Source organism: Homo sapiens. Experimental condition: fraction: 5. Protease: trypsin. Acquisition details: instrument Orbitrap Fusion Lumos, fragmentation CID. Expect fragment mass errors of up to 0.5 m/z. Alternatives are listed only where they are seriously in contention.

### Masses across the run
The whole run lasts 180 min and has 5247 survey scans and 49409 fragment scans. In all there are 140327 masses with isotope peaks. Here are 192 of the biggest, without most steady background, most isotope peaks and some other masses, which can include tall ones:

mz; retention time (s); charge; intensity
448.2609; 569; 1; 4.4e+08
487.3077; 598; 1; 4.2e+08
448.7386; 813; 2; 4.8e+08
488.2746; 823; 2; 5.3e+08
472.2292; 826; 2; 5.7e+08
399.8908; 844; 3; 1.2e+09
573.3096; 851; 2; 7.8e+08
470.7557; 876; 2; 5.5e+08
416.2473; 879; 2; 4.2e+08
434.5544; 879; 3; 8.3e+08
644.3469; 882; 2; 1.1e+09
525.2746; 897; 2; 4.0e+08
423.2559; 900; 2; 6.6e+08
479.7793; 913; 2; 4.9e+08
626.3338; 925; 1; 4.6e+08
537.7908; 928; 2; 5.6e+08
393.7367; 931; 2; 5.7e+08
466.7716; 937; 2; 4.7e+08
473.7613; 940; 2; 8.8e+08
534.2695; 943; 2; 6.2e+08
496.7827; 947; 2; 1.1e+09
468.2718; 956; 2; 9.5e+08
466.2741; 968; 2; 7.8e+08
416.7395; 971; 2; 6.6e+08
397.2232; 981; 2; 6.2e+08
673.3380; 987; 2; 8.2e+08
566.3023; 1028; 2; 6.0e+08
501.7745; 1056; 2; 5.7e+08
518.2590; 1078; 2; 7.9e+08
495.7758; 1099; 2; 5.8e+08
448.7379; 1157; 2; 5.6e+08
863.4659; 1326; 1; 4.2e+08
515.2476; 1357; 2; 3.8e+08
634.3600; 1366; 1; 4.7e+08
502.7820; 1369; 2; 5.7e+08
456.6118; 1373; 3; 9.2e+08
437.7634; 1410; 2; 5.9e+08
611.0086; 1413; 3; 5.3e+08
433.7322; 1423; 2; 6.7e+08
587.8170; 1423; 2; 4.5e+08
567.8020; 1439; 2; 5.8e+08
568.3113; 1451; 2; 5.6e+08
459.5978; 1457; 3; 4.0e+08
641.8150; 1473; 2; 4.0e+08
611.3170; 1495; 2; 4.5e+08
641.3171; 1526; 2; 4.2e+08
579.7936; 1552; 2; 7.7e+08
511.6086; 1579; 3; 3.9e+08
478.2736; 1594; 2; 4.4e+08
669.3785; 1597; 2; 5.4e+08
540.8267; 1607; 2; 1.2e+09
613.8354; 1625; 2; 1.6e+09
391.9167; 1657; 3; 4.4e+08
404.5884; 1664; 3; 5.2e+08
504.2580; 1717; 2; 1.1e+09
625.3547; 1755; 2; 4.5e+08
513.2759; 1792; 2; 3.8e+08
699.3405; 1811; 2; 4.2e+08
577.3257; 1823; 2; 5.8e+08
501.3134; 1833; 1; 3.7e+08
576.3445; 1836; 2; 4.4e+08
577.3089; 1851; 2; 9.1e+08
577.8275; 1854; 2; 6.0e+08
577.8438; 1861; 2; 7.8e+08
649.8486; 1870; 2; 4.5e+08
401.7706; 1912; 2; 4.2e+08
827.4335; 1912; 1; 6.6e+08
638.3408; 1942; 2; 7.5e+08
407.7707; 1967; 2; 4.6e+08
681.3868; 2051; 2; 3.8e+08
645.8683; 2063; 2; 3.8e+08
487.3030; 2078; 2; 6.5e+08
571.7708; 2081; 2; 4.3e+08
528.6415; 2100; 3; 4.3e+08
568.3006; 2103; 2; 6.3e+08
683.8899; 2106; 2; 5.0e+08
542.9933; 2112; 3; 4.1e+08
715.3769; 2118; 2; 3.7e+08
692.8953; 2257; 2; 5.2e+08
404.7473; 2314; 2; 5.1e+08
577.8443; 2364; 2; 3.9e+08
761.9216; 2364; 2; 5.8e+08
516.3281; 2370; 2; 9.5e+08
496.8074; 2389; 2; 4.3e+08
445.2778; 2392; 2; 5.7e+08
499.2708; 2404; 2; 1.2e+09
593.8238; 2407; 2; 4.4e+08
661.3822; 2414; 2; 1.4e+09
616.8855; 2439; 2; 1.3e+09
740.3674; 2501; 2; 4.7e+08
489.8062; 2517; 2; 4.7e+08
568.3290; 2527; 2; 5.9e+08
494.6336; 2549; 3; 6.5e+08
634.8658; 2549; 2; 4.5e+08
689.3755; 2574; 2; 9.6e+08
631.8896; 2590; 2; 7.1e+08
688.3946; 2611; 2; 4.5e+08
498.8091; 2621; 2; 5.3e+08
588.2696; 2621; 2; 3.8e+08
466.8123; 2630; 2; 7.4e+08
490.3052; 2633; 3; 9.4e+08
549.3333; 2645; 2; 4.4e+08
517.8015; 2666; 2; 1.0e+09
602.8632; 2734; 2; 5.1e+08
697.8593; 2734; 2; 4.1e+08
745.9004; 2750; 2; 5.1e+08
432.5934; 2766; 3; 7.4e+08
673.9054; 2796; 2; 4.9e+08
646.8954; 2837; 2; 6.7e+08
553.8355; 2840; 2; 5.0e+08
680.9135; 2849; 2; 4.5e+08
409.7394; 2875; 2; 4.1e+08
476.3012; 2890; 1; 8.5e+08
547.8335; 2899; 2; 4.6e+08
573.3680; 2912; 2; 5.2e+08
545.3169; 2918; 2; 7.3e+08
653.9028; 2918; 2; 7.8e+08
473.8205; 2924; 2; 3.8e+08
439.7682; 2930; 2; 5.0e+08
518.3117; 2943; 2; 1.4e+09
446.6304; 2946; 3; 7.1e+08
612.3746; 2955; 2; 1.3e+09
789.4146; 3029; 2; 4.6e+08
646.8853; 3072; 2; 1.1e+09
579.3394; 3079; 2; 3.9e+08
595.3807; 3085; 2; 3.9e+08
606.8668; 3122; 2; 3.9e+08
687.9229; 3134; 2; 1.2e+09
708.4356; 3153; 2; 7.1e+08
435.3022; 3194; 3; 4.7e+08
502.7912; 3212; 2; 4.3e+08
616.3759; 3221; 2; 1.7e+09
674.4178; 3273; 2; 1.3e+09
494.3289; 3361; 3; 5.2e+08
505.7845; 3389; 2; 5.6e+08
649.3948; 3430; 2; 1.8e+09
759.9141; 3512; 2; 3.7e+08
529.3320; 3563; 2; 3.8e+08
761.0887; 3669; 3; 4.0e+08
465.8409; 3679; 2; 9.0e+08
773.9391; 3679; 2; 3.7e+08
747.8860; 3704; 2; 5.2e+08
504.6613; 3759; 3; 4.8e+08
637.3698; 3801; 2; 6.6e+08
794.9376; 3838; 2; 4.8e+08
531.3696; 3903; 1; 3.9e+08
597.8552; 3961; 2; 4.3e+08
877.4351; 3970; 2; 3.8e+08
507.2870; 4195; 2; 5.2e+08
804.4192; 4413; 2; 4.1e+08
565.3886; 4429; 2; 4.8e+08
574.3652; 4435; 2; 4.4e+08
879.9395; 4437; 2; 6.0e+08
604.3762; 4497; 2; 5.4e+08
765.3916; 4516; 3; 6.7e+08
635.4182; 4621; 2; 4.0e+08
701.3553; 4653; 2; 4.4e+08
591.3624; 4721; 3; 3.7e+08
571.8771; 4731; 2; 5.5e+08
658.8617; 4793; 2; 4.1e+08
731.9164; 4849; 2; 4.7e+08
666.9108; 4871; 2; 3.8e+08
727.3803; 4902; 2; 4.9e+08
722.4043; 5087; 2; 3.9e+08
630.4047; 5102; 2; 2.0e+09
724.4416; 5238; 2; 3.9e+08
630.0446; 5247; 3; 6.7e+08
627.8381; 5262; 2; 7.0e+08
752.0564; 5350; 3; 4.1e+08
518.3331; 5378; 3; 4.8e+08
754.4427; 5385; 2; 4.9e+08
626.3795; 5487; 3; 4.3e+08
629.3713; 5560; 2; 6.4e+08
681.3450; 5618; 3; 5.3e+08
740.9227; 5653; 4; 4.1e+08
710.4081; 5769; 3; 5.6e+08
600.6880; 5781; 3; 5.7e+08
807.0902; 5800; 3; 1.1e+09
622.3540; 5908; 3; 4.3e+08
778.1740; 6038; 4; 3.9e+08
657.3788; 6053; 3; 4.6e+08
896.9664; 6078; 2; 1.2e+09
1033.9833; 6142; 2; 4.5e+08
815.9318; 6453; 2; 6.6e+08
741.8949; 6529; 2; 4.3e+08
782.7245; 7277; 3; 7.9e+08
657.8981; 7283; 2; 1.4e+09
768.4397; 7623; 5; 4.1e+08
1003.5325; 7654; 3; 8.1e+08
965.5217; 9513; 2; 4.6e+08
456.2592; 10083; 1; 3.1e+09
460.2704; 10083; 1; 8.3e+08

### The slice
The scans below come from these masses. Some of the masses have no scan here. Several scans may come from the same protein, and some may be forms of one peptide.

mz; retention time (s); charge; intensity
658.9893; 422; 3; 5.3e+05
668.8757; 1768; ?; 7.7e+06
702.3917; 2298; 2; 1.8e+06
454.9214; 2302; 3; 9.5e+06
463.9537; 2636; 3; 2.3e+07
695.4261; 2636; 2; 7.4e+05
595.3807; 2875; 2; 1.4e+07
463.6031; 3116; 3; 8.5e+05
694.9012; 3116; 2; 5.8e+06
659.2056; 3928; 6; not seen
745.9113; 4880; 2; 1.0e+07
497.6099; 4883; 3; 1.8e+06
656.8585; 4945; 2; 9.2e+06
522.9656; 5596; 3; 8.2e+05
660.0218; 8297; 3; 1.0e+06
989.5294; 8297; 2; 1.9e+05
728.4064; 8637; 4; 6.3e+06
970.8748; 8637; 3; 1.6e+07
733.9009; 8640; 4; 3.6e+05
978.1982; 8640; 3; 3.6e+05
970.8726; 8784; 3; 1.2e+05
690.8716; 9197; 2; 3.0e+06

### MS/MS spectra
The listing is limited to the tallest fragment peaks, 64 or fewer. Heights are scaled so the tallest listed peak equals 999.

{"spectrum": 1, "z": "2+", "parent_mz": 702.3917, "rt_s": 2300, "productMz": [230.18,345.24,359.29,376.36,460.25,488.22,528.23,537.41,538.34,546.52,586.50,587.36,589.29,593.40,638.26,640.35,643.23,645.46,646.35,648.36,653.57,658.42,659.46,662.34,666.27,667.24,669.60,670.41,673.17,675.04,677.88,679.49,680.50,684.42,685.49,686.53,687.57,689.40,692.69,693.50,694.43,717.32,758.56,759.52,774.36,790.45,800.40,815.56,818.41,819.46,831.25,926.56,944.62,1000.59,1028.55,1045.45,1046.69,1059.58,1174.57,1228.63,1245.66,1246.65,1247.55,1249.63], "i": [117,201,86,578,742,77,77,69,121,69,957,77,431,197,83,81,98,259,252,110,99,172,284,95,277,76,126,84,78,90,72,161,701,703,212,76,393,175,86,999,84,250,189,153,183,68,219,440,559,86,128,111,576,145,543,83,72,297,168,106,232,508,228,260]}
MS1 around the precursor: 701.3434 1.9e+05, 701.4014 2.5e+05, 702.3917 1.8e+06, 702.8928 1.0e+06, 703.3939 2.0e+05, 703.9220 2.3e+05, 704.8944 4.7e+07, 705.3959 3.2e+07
Fragment assignments: y1 +K(tmt) at 376.36, y3 +PI at 586.50, y4 +T at 687.57, y5 +A at 758.56, y6 +G at 815.56, y7 +E at 944.62, y8 +D at 1059.58, b1 +(tmt)-D at 345.24, b2 +D at 460.25, b3 +E at 589.29, b5 +GA at 717.32, b6 +T at 818.41, b8 +PI at 1028.55, y1-17 at 359.29, y7-18 at 926.56, b6-18 at 800.40, a5 at 689.40, a6 at 790.45, a8 at 1000.59, precursor-18(2+) at 693.50, y3 M+1 at 587.36, b6 M+1 at 819.46
Sequence: (tmt)-DDEGATPIK(tmt), probability 0.99
Protein: Ubiquitin carboxyl-terminal hydrolase 34 (USP34, Q70CQ2)

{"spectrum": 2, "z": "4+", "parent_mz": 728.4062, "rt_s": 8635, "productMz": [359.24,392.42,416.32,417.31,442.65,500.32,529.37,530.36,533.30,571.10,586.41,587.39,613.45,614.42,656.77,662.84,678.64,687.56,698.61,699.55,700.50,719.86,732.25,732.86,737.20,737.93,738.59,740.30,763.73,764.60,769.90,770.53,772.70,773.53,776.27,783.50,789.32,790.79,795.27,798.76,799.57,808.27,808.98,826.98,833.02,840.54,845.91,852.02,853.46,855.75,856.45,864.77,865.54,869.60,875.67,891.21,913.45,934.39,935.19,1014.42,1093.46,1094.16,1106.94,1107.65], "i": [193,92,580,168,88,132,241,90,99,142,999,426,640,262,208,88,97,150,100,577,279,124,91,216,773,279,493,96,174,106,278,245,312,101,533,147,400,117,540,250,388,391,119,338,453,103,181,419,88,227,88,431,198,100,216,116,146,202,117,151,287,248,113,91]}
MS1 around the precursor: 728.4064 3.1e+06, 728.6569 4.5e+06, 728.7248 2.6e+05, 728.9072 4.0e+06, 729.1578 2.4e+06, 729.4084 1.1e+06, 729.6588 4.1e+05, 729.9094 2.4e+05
Fragment assignments: y3 +ALR at 359.24, y4 +G at 416.32, y5 +L at 529.37, y6 +G at 586.41, y7 +L at 699.55, y16(2+) at 826.98, y18(2+) +SQ at 934.39, y19(2+) +C(cam) at 1014.42, y21(2+) +GT at 1093.46, b3 +(tmt)-AAQ at 500.32, b4 +L at 613.45, b6 +IG at 783.50, b13(2+) at 772.70, b14(2+) +A at 808.27, b15(2+) +I at 864.77, y4 M+1 at 417.31, y5 M+1 at 530.36, y6 M+1 at 587.39, b4 M+1 at 614.42, y7 M+1 at 700.50
Sequence: (tmt)-AAQLIGTC(cam)SQNVAAIQEQVLGLGALR, probability 0.99
Protein: Hsp70-binding protein 1 (HSPBP1, Q9NZL4)

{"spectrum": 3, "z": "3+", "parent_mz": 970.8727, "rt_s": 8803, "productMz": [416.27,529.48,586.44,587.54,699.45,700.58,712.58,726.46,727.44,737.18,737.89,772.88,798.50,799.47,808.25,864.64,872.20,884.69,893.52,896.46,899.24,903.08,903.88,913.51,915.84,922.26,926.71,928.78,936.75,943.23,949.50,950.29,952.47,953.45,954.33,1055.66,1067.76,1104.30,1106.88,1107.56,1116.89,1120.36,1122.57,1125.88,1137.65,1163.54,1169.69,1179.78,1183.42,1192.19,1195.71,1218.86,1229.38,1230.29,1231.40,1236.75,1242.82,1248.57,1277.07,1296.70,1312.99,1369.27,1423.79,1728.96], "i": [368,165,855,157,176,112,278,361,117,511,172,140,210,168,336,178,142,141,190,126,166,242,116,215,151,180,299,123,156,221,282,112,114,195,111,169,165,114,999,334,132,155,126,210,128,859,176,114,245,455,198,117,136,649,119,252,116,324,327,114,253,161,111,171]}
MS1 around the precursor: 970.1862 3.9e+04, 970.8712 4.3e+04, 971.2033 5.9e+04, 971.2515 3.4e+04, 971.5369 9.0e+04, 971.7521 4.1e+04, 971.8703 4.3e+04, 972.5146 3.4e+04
The same neutral mass as scan 2, at another charge, but 3 min later. The peaks in common include that scan's b13(2+), b14(2+), b15(2+), y4, y5, y6 and y7.
Fragment assignments: y4 at 416.27, y5 +L at 529.48, y6 +G at 586.44, y7 +L at 699.45, y8 +V at 798.50, y9 +Q at 926.71, y10 +E at 1055.66, y12 +IQ at 1296.70, b5 at 726.46, b7 +GT at 884.69, b12(2+) at 737.18, b13(2+) +A at 772.88, b14(2+) +A at 808.25, b15(2+) +I at 864.64, b16(2+) +Q at 928.78, b19(2+) +EQV at 1106.88, b20(2+) +L at 1163.54, b22(2+) +GL at 1248.57, b23(2+) +G at 1277.07, y6 M+1 at 587.54, b5 M+1 at 727.44
Sequence: (tmt)-AAQLIGTC(cam)SQNVAAIQEQVLGLGALR, probability 0.90
Protein: Hsp70-binding protein 1 (HSPBP1, Q9NZL4)

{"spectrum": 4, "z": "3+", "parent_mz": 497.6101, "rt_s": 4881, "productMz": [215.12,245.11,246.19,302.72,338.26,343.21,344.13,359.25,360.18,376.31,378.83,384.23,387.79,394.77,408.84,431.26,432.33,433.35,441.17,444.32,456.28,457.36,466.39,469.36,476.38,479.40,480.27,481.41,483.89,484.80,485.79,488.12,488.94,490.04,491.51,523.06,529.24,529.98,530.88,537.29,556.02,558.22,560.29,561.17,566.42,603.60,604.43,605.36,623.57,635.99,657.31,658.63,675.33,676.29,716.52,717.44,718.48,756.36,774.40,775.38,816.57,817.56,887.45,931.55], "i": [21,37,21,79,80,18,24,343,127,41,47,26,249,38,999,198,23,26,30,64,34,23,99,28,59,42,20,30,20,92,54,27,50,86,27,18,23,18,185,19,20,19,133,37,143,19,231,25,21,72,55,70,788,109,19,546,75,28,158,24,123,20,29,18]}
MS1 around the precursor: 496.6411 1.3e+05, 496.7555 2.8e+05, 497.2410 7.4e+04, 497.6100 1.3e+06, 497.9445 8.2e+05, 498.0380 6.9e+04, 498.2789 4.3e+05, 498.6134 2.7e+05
Fragment assignments: y3 +NAR at 360.18, y4 +A at 431.26, y5 +E at 560.29, y6 +D at 675.33, y6(2+) at 338.26, y7 +V at 774.40, y7(2+) at 387.79, y8 +I at 887.45, y8(2+) at 444.32, b2 +(tmt)-FV at 476.38, b3 +Q at 604.43, b4 +I at 717.44, b4(2+) at 359.25, b5 +V at 816.57, b5(2+) at 408.84, b6 +D at 931.55, b6(2+) at 466.39, b7(2+) +E at 530.88, b8(2+) +A at 566.42, y6-18 at 657.31, y7-18 at 756.36, y4 M+1 at 432.33, y5 M+1 at 561.17, b3 M+1 at 605.36, y6 M+1 at 676.29, b4 M+1 at 718.48, y7 M+1 at 775.38, b5 M+1 at 817.56
Sequence: (tmt)-FVQIVDEANAR, probability 0.99
Protein: Dual specificity protein phosphatase 23 (DUSP23, Q9BVJ7)

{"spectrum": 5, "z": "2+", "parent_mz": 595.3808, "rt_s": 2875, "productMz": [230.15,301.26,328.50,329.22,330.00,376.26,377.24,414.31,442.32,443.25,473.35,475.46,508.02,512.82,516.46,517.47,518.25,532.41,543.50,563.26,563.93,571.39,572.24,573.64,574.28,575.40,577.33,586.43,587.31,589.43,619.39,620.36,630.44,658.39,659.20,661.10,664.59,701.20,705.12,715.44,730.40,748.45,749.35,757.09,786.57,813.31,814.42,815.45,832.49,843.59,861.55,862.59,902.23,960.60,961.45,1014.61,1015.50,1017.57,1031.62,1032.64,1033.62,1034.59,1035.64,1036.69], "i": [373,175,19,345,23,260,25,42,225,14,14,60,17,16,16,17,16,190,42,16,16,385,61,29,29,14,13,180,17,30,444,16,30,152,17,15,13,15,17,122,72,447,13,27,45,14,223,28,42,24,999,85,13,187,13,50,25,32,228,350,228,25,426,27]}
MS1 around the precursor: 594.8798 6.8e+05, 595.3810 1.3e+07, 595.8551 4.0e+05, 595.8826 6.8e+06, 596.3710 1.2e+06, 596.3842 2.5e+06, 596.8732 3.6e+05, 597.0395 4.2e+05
Fragment assignments: y1 +K(tmt) at 376.26, y2 +V at 475.46, y3 +G at 532.41, y4 +S at 619.39, y5 +E at 748.45, y6 +I at 861.55, b1 +(tmt)-V at 329.22, b2 +I at 442.32, b3 +E at 571.39, b4 +S at 658.39, b5 +G at 715.44, b6 +V at 814.42, y5-18 at 730.40, y6-18 at 843.59, a1 at 301.26, a2 at 414.31, a3 at 543.50, a4 at 630.44, a6 at 786.57, precursor-18(2+) at 586.43, y1 M+1 at 377.24, b2 M+1 at 443.25, b3 M+1 at 572.24, y4 M+1 at 620.36, b4 M+1 at 659.20, y5 M+1 at 749.35, b6 M+1 at 815.45, y6 M+1 at 862.59
Sequence: (tmt)-VIESGVK(tmt), probability 0.99
Protein: Pyridine nucleotide-disulfide oxidoreductase domain-containing protein 1 (PYROXD1, Q8WU10)

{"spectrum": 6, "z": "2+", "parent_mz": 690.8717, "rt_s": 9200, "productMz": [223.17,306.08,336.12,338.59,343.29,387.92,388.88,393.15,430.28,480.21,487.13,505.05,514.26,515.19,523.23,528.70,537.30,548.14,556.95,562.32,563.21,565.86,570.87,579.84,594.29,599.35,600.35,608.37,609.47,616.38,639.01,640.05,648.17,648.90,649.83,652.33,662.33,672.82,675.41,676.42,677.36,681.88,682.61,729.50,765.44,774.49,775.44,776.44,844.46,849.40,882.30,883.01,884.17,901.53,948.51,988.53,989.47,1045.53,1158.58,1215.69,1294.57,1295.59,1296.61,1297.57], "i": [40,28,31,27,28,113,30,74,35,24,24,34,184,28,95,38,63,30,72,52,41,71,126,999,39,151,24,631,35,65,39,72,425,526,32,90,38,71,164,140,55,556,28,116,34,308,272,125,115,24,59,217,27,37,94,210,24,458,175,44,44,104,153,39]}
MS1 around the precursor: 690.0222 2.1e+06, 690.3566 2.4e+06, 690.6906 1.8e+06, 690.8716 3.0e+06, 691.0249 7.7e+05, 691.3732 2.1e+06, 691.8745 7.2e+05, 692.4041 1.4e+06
Fragment assignments: y2 +GF at 223.17, y3 +L at 336.12, y4 +G at 393.15, y5 +S at 480.21, y6 +G at 537.30, y7 +D at 652.33, y8 +L at 765.44, b1 +(tmt)-L at 343.29, b2 +S at 430.28, b3 +W at 616.38, b4 +L at 729.50, b5 +D at 844.46, b6 +G at 901.53, b7 +S at 988.53, b8 +G at 1045.53, b9 +L at 1158.58, b10 +G at 1215.69, b3-17 at 599.35, precursor-18(2+) at 681.88, b3-17 M+1 at 600.35, b7 M+1 at 989.47
Sequence: (tmt)-LSWLDGSGLGF, probability 0.99
Protein: Methylosome subunit pICln (CLNS1A, P54105)

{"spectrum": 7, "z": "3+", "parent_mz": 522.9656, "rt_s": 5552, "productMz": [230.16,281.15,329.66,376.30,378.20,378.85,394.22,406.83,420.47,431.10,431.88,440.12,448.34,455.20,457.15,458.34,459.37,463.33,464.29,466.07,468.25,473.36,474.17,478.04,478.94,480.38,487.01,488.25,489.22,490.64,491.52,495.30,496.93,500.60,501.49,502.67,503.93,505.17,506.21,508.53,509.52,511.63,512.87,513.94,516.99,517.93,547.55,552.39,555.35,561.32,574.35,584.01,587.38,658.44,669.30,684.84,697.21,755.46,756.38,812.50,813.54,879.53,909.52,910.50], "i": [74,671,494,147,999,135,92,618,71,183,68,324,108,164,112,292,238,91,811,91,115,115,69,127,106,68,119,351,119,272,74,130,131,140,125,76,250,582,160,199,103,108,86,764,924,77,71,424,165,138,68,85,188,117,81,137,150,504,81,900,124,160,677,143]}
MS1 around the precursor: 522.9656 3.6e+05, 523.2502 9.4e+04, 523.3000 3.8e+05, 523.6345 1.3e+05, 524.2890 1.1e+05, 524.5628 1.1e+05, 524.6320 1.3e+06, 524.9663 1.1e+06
Fragment assignments: y4 at 458.34, y5 +E at 587.38, y6(2+) +A at 329.66, y7(2+) +P at 378.20, y10(2+) +PPG at 503.93, y11(2+) +P at 552.39, b2 +(tmt)-SF at 464.29, b3 +P at 561.32, b9(2+) at 555.35, b10(2+) +G at 584.01, b12(2+) +LL at 697.21, y8(2+) or b6(2+) at 406.83, y9(2+) or b7(2+) at 455.20, y6 or b4 at 658.44, y7 or b5 at 755.46, y8 or b6 at 812.50, y9 or b7 at 909.52, precursor-18(3+) at 516.99
Sequence: (tmt)-SFPPPGPAEGLLR, probability 0.99
Protein: Methylosome subunit pICln (CLNS1A, P54105)

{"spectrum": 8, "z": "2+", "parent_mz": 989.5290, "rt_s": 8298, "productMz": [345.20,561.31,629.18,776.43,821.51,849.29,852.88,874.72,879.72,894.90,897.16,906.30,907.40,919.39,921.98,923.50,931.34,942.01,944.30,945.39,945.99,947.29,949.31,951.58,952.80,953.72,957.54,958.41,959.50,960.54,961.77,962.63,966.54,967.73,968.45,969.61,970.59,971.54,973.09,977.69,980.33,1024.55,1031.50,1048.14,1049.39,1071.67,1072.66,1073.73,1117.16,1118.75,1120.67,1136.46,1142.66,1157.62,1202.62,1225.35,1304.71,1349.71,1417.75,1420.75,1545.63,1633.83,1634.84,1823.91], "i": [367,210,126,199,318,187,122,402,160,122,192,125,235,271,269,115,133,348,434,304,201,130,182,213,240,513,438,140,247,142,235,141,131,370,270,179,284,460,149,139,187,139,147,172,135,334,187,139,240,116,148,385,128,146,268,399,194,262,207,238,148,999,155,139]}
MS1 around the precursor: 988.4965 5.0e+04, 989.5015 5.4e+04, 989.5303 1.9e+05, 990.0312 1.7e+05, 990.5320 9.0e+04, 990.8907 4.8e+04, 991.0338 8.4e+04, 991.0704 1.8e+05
Fragment assignments: y3 +QGK(tmt) at 561.31, y5 +FL at 821.51, y7 +SY at 1071.67, y8 +M at 1202.62, y9 +F at 1349.71, y10 +A at 1420.75, y12 +NV at 1633.83, b1 +(tmt)-N(deam) at 345.20, b5 at 776.43, b6 +M at 907.40, b8 +SY at 1157.62, b9 +F at 1304.71, b10 +L at 1417.75, b11 +Q at 1545.63, a7 or y6-18 at 966.54, precursor-18(2+) at 980.33, y7 M+1 at 1072.66, y12 M+1 at 1634.84
Sequence: (tmt)-N(deam)NVAFMSYFLQGK(tmt), probability 0.75 or (tmt)-NN(deam)VAFMSYFLQGK(tmt), probability 0.25
These differ only in where the modification sits.
Protein: Coatomer subunit beta' (COPB2, P35606)

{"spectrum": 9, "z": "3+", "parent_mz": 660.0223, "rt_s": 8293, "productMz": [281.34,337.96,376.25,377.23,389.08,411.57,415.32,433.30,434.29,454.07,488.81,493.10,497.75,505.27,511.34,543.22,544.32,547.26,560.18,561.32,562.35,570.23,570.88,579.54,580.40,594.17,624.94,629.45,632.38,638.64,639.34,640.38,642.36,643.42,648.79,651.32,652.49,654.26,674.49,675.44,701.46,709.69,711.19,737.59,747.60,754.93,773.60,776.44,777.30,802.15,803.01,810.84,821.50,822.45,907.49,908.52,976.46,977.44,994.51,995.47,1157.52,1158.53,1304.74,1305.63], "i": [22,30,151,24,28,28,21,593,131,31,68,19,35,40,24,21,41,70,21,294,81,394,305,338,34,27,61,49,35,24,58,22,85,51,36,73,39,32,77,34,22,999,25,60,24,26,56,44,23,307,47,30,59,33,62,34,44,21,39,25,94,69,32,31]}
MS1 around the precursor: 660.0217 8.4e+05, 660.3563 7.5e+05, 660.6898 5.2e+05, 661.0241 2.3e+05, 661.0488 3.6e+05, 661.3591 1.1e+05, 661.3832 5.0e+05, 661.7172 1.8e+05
Fragment assignments: y1 +K(tmt) at 376.25, y2 +G at 433.30, y3 +Q at 561.32, y4 +L at 674.49, y5 +F at 821.50, b4 at 629.45, b5 +F at 776.44, b6 +M at 907.49, b7 +S at 994.51, b7(2+) at 497.75, b8 +Y at 1157.52, b8(2+) at 579.54, b9 +F at 1304.74, b10(2+) +L at 709.69, b12(2+) +QG at 802.15, y2-18 at 415.32, y3-17 at 544.32, b7-18 at 976.46, b8-18(2+) at 570.23, y1 M+1 at 377.23, y2 M+1 at 434.29, y3 M+1 at 562.35, b5 M+1 at 777.30, y5 M+1 at 822.45, b6 M+1 at 908.52, b7 M+1 at 995.47, b8 M+1 at 1158.53, b9 M+1 at 1305.63
Sequence: (tmt)-N(deam)NVAFMSYFLQGK(tmt), probability 0.55 or (tmt)-NN(deam)VAFMSYFLQGK(tmt), probability 0.40
These differ only in where the modification sits.
Protein: Coatomer subunit beta' (COPB2, P35606)

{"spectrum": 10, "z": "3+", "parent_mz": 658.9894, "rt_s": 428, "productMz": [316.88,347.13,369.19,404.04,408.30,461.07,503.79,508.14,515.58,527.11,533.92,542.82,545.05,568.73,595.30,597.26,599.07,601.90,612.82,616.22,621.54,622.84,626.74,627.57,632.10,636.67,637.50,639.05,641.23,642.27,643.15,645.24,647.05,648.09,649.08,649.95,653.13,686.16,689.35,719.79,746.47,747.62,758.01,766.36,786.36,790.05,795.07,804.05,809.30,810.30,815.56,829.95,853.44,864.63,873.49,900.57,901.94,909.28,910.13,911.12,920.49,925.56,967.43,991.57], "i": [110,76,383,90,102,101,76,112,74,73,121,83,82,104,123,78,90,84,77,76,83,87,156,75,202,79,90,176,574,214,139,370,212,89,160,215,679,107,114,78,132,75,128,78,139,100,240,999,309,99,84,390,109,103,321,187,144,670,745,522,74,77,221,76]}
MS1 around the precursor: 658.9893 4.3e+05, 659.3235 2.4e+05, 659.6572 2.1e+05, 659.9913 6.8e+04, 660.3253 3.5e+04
Fragment assignments: y3 +PPR at 369.19, y18(2+) at 758.01, y19(2+) +G at 786.36, y20(2+) +S at 829.95, b2 +(tmt)-SS at 404.04, b6 at 632.10, b7 +G at 689.35, b8 +G at 746.47, b10 +SS at 920.49, b11 +A at 991.57, b18(2+) at 804.05, y5-17 at 595.30, y7-17 at 766.36, y8-17 at 853.44, b15-18(2+) at 616.22, b18-18(2+) at 795.07, b3 or b10(2+) at 461.07, precursor-18(3+) at 653.13, b8 M+1 at 747.62
Sequence: (tmt)-SSGGGGGGSSAGGSGNSRPPR, probability 0.99
Protein: Hsp70-binding protein 1 (HSPBP1, Q9NZL4)

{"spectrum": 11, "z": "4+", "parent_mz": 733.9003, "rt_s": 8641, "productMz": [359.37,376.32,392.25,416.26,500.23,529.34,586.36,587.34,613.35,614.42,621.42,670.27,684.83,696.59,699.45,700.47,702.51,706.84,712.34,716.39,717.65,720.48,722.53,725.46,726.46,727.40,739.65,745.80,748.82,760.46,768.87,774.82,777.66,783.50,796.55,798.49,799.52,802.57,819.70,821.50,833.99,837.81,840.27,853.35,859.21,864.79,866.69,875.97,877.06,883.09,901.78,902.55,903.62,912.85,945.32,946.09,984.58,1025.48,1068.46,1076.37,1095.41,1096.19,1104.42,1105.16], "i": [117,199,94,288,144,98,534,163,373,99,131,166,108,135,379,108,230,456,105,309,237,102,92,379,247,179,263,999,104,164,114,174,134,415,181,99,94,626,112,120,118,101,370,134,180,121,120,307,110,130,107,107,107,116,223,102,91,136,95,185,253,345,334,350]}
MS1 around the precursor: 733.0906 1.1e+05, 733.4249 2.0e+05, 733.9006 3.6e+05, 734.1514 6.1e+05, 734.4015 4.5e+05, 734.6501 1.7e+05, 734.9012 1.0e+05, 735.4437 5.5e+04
Against scan 3, this peptide measures about 21.98 Da heavier. The peaks in common include scan 3's y4, y5, y6, y7 and y8.
Fragment assignments: y3 +ALR at 359.37, y4 +G at 416.26, y5 +L at 529.34, y6 +G at 586.36, y7 +L at 699.45, y8 +V at 798.49, y16(2+) at 837.81, y17(2+) +Q at 901.78, y18(2+) +S at 945.32, y19(2+) +C(cam) at 1025.48, y21(2+) +GT at 1104.42, b3 +(tmt)-AAQ at 500.23, b4 +L at 613.35, b6 +IG at 783.50, y6 M+1 at 587.34, b4 M+1 at 614.42, y7 M+1 at 700.47
Sequence: (tmt)-AAQLIGTC(cam)SQNVAAIQEQVLGLGALR with a sodium ion in place of a proton (+21.982 Da); the site is not settled, probability 0.90
Protein: Hsp70-binding protein 1 (HSPBP1, Q9NZL4)

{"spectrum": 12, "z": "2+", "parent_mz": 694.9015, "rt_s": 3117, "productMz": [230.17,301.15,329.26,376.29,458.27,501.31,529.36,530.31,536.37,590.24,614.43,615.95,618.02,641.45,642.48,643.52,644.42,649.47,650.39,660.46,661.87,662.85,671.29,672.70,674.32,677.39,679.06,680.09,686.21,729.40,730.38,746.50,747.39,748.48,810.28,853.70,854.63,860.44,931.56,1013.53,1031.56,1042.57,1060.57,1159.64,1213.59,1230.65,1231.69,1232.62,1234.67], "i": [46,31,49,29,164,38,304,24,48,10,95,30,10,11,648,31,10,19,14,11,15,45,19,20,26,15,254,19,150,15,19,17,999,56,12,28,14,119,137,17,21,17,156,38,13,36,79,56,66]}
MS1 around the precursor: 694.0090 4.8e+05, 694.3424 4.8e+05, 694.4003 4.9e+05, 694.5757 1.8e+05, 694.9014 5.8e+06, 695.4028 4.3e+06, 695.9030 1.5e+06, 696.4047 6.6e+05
Fragment assignments: y1 +K(tmt) at 376.29, y2 +C(cam) at 536.37, y4 +PN at 747.39, y5 +I at 860.44, y6 +A at 931.56, y7 +E at 1060.57, b1 +(tmt)-V at 329.26, b2 +E at 458.27, b3 +A at 529.36, b4 +I at 642.48, b6 +PN at 853.70, b7 +C(cam) at 1013.53, y7-18 at 1042.57, a1 at 301.15, a3 at 501.31, a4 at 614.43, precursor-18(2+) at 686.21, b3 M+1 at 530.31, b4 M+1 at 643.52, y4 M+1 at 748.48, b6 M+1 at 854.63
Sequence: (tmt)-VEAIPNC(cam)K(tmt), probability 0.99
Protein: Neutral amino acid transporter A (SLC1A4, P43007)

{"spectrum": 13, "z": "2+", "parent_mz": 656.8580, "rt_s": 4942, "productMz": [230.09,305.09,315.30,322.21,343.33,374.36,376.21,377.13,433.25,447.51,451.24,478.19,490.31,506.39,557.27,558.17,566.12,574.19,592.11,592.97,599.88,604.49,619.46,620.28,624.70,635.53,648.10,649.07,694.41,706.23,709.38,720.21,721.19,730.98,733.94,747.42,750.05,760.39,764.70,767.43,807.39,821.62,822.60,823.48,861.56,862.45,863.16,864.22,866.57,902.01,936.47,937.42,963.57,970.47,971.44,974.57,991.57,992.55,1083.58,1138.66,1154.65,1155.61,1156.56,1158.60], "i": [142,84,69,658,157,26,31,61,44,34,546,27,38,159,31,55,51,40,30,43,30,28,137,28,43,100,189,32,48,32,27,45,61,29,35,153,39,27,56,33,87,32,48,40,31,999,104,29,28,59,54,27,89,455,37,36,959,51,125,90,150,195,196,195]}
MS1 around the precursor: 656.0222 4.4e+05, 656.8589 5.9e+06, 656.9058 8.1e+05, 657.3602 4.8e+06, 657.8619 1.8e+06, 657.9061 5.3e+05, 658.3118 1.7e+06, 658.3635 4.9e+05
Fragment assignments: y2 +FR at 322.21, y3 +E at 451.24, y5 +QD at 694.41, y6 +L at 807.39, y7 +Y at 970.47, b1 +(tmt)-I at 343.33, b2 +Y at 506.39, b3 +L at 619.46, b4 +Q at 747.42, b5 +D at 862.45, b6 +E at 991.57, b7 +F at 1138.66, y2-17 at 305.09, y3-18 at 433.25, b6-17 at 974.57, a1 at 315.30, a6 at 963.57, precursor-18(2+) at 648.10, b3 M+1 at 620.28, y7 M+1 at 971.44, b6 M+1 at 992.55
Sequence: (tmt)-IYLQDEFR, probability 0.99
Protein: Pyridine nucleotide-disulfide oxidoreductase domain-containing protein 1 (PYROXD1, Q8WU10)

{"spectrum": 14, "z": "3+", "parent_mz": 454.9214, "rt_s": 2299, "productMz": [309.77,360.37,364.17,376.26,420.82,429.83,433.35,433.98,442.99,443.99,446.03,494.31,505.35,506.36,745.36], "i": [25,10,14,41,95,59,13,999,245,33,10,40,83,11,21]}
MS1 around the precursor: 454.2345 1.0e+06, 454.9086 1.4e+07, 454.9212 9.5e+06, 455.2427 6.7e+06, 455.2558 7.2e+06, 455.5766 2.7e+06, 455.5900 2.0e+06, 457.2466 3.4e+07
Fragment assignments: y1 +K(tmt) at 376.26, y2 +E at 505.35, y3(2+) +I at 309.77, b4 at 745.36, b5-18(2+) at 420.82, y2 M+1 at 506.36
Sequence: (tmt)-EEEQIEK(tmt), probability 0.90
Protein: Microtubule-associated protein 2 (MAP2, P11137)

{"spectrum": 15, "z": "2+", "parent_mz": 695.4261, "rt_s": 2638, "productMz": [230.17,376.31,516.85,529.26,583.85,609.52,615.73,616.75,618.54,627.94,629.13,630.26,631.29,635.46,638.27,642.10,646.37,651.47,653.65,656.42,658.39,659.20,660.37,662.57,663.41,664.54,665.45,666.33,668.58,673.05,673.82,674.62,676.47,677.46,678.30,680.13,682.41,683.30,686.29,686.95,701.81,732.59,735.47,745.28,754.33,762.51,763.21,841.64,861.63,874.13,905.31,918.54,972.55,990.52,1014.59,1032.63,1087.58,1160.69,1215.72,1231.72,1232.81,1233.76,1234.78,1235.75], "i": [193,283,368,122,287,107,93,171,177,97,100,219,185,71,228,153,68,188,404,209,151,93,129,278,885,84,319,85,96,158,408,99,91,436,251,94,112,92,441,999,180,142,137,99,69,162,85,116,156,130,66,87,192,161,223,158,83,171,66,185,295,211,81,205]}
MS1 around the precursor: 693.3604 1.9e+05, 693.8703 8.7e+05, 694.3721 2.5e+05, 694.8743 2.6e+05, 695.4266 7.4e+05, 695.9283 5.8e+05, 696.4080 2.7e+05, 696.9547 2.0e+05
Fragment assignments: y1 +K(tmt) at 376.31, y4 +SLR at 732.59, y5 +E at 861.63, y6 +E at 990.52, b3 +(tmt)-GIE at 529.26, b4 +E at 658.39, b5 +S at 745.28, b7 +LR at 1014.59, y6-18 at 972.55, precursor-18(2+) at 686.29
Sequence: (tmt)-GIEESLRK(tmt), probability 0.90 or (tmt)-AVEESLRK(tmt), probability 0.05
Another sequence also explains some of the peaks.
Protein: Hydroxyacyl-coenzyme A dehydrogenase, mitochondrial (HADH, Q16836)

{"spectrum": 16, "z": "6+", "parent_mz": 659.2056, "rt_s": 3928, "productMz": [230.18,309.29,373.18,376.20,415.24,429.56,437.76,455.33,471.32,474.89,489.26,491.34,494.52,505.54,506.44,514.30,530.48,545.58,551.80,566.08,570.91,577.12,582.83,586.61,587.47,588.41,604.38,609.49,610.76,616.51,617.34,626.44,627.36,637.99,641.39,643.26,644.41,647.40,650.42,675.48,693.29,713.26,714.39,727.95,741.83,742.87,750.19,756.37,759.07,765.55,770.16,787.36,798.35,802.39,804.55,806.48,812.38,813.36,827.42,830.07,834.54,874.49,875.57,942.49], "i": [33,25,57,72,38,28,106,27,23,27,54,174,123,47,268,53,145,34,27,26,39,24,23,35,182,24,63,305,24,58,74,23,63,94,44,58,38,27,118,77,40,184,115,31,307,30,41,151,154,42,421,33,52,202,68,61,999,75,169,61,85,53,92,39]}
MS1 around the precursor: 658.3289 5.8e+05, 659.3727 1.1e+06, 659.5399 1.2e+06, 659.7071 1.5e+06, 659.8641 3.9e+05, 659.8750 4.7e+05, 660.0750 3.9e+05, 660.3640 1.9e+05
Fragment assignments: y1 +K(tmt) at 376.20, y17(3+) at 756.37, y19(3+) +PA at 812.38, b3 +(tmt)-STA at 489.26, b6 +QQE at 874.49, b6(2+) at 437.76, b7(2+) +L at 494.52, b10(2+) +DGK(tmt) at 759.07, b3-18 at 471.32
Sequence: (tmt)-STAQQELDGK(tmt)PASPTPVIVASHTANK(tmt)EEK(tmt), probability 0.90
Protein: Coatomer subunit beta' (COPB2, P35606)

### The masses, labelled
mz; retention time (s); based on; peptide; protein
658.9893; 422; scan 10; (tmt)-SSGGGGGGSSAGGSGNSRPPR; HSPBP1
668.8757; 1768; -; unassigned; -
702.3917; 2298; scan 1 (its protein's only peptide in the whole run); (tmt)-DDEGATPIK(tmt); USP34 (rests on one peptide)
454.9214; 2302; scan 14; (tmt)-EEEQIEK(tmt); MAP2
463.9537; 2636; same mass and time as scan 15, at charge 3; (tmt)-GIEESLRK(tmt); HADH
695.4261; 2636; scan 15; (tmt)-GIEESLRK(tmt); HADH
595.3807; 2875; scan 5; (tmt)-VIESGVK(tmt); PYROXD1
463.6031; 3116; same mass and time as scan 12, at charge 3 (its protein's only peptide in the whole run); (tmt)-VEAIPNC(cam)K(tmt); SLC1A4 (rests on one peptide)
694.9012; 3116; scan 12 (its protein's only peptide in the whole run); (tmt)-VEAIPNC(cam)K(tmt); SLC1A4 (rests on one peptide)
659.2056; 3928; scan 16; (tmt)-STAQQELDGK(tmt)PASPTPVIVASHTANK(tmt)EEK(tmt); COPB2
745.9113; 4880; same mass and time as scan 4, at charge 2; (tmt)-FVQIVDEANAR; DUSP23
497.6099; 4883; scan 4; (tmt)-FVQIVDEANAR; DUSP23
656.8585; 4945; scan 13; (tmt)-IYLQDEFR; PYROXD1
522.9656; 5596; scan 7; (tmt)-SFPPPGPAEGLLR; CLNS1A
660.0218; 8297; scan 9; (tmt)-N(deam)NVAFMSYFLQGK(tmt) (site uncertain); COPB2
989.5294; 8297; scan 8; (tmt)-N(deam)NVAFMSYFLQGK(tmt) (site uncertain); COPB2
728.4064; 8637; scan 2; (tmt)-AAQLIGTC(cam)SQNVAAIQEQVLGLGALR; HSPBP1
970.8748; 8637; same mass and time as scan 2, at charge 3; (tmt)-AAQLIGTC(cam)SQNVAAIQEQVLGLGALR; HSPBP1
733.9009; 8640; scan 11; (tmt)-AAQLIGTC(cam)SQNVAAIQEQVLGLGALR with a sodium ion in place of a proton (+21.982 Da); the site is not settled; HSPBP1
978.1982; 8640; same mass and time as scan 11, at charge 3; (tmt)-AAQLIGTC(cam)SQNVAAIQEQVLGLGALR plus a sodium ion in place of a proton (+21.982 Da), site not determined; HSPBP1
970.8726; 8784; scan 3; (tmt)-AAQLIGTC(cam)SQNVAAIQEQVLGLGALR; HSPBP1
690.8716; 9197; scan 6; (tmt)-LSWLDGSGLGF; CLNS1A

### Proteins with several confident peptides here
- Scans 2, 3, 10 and 11: 2 peptides of Hsp70-binding protein 1 (HSPBP1, Q9NZL4). These scans cover residues 23-43 and 165-190 of its 359 residues.
- Scans 5 and 13: 2 peptides of Pyridine nucleotide-disulfide oxidoreductase domain-containing protein 1 (PYROXD1, Q8WU10). These scans cover residues 82-88 and 266-273 of its 500 residues.
- Scans 6 and 7: 2 peptides of Methylosome subunit pICln (CLNS1A, P54105). These scans cover residues 6-18 and 44-54 of its 237 residues.
- Scans 8, 9 and 16: 2 peptides of Coatomer subunit beta' (COPB2, P35606). These scans cover residues 725-737 and 847-875 of its 906 residues.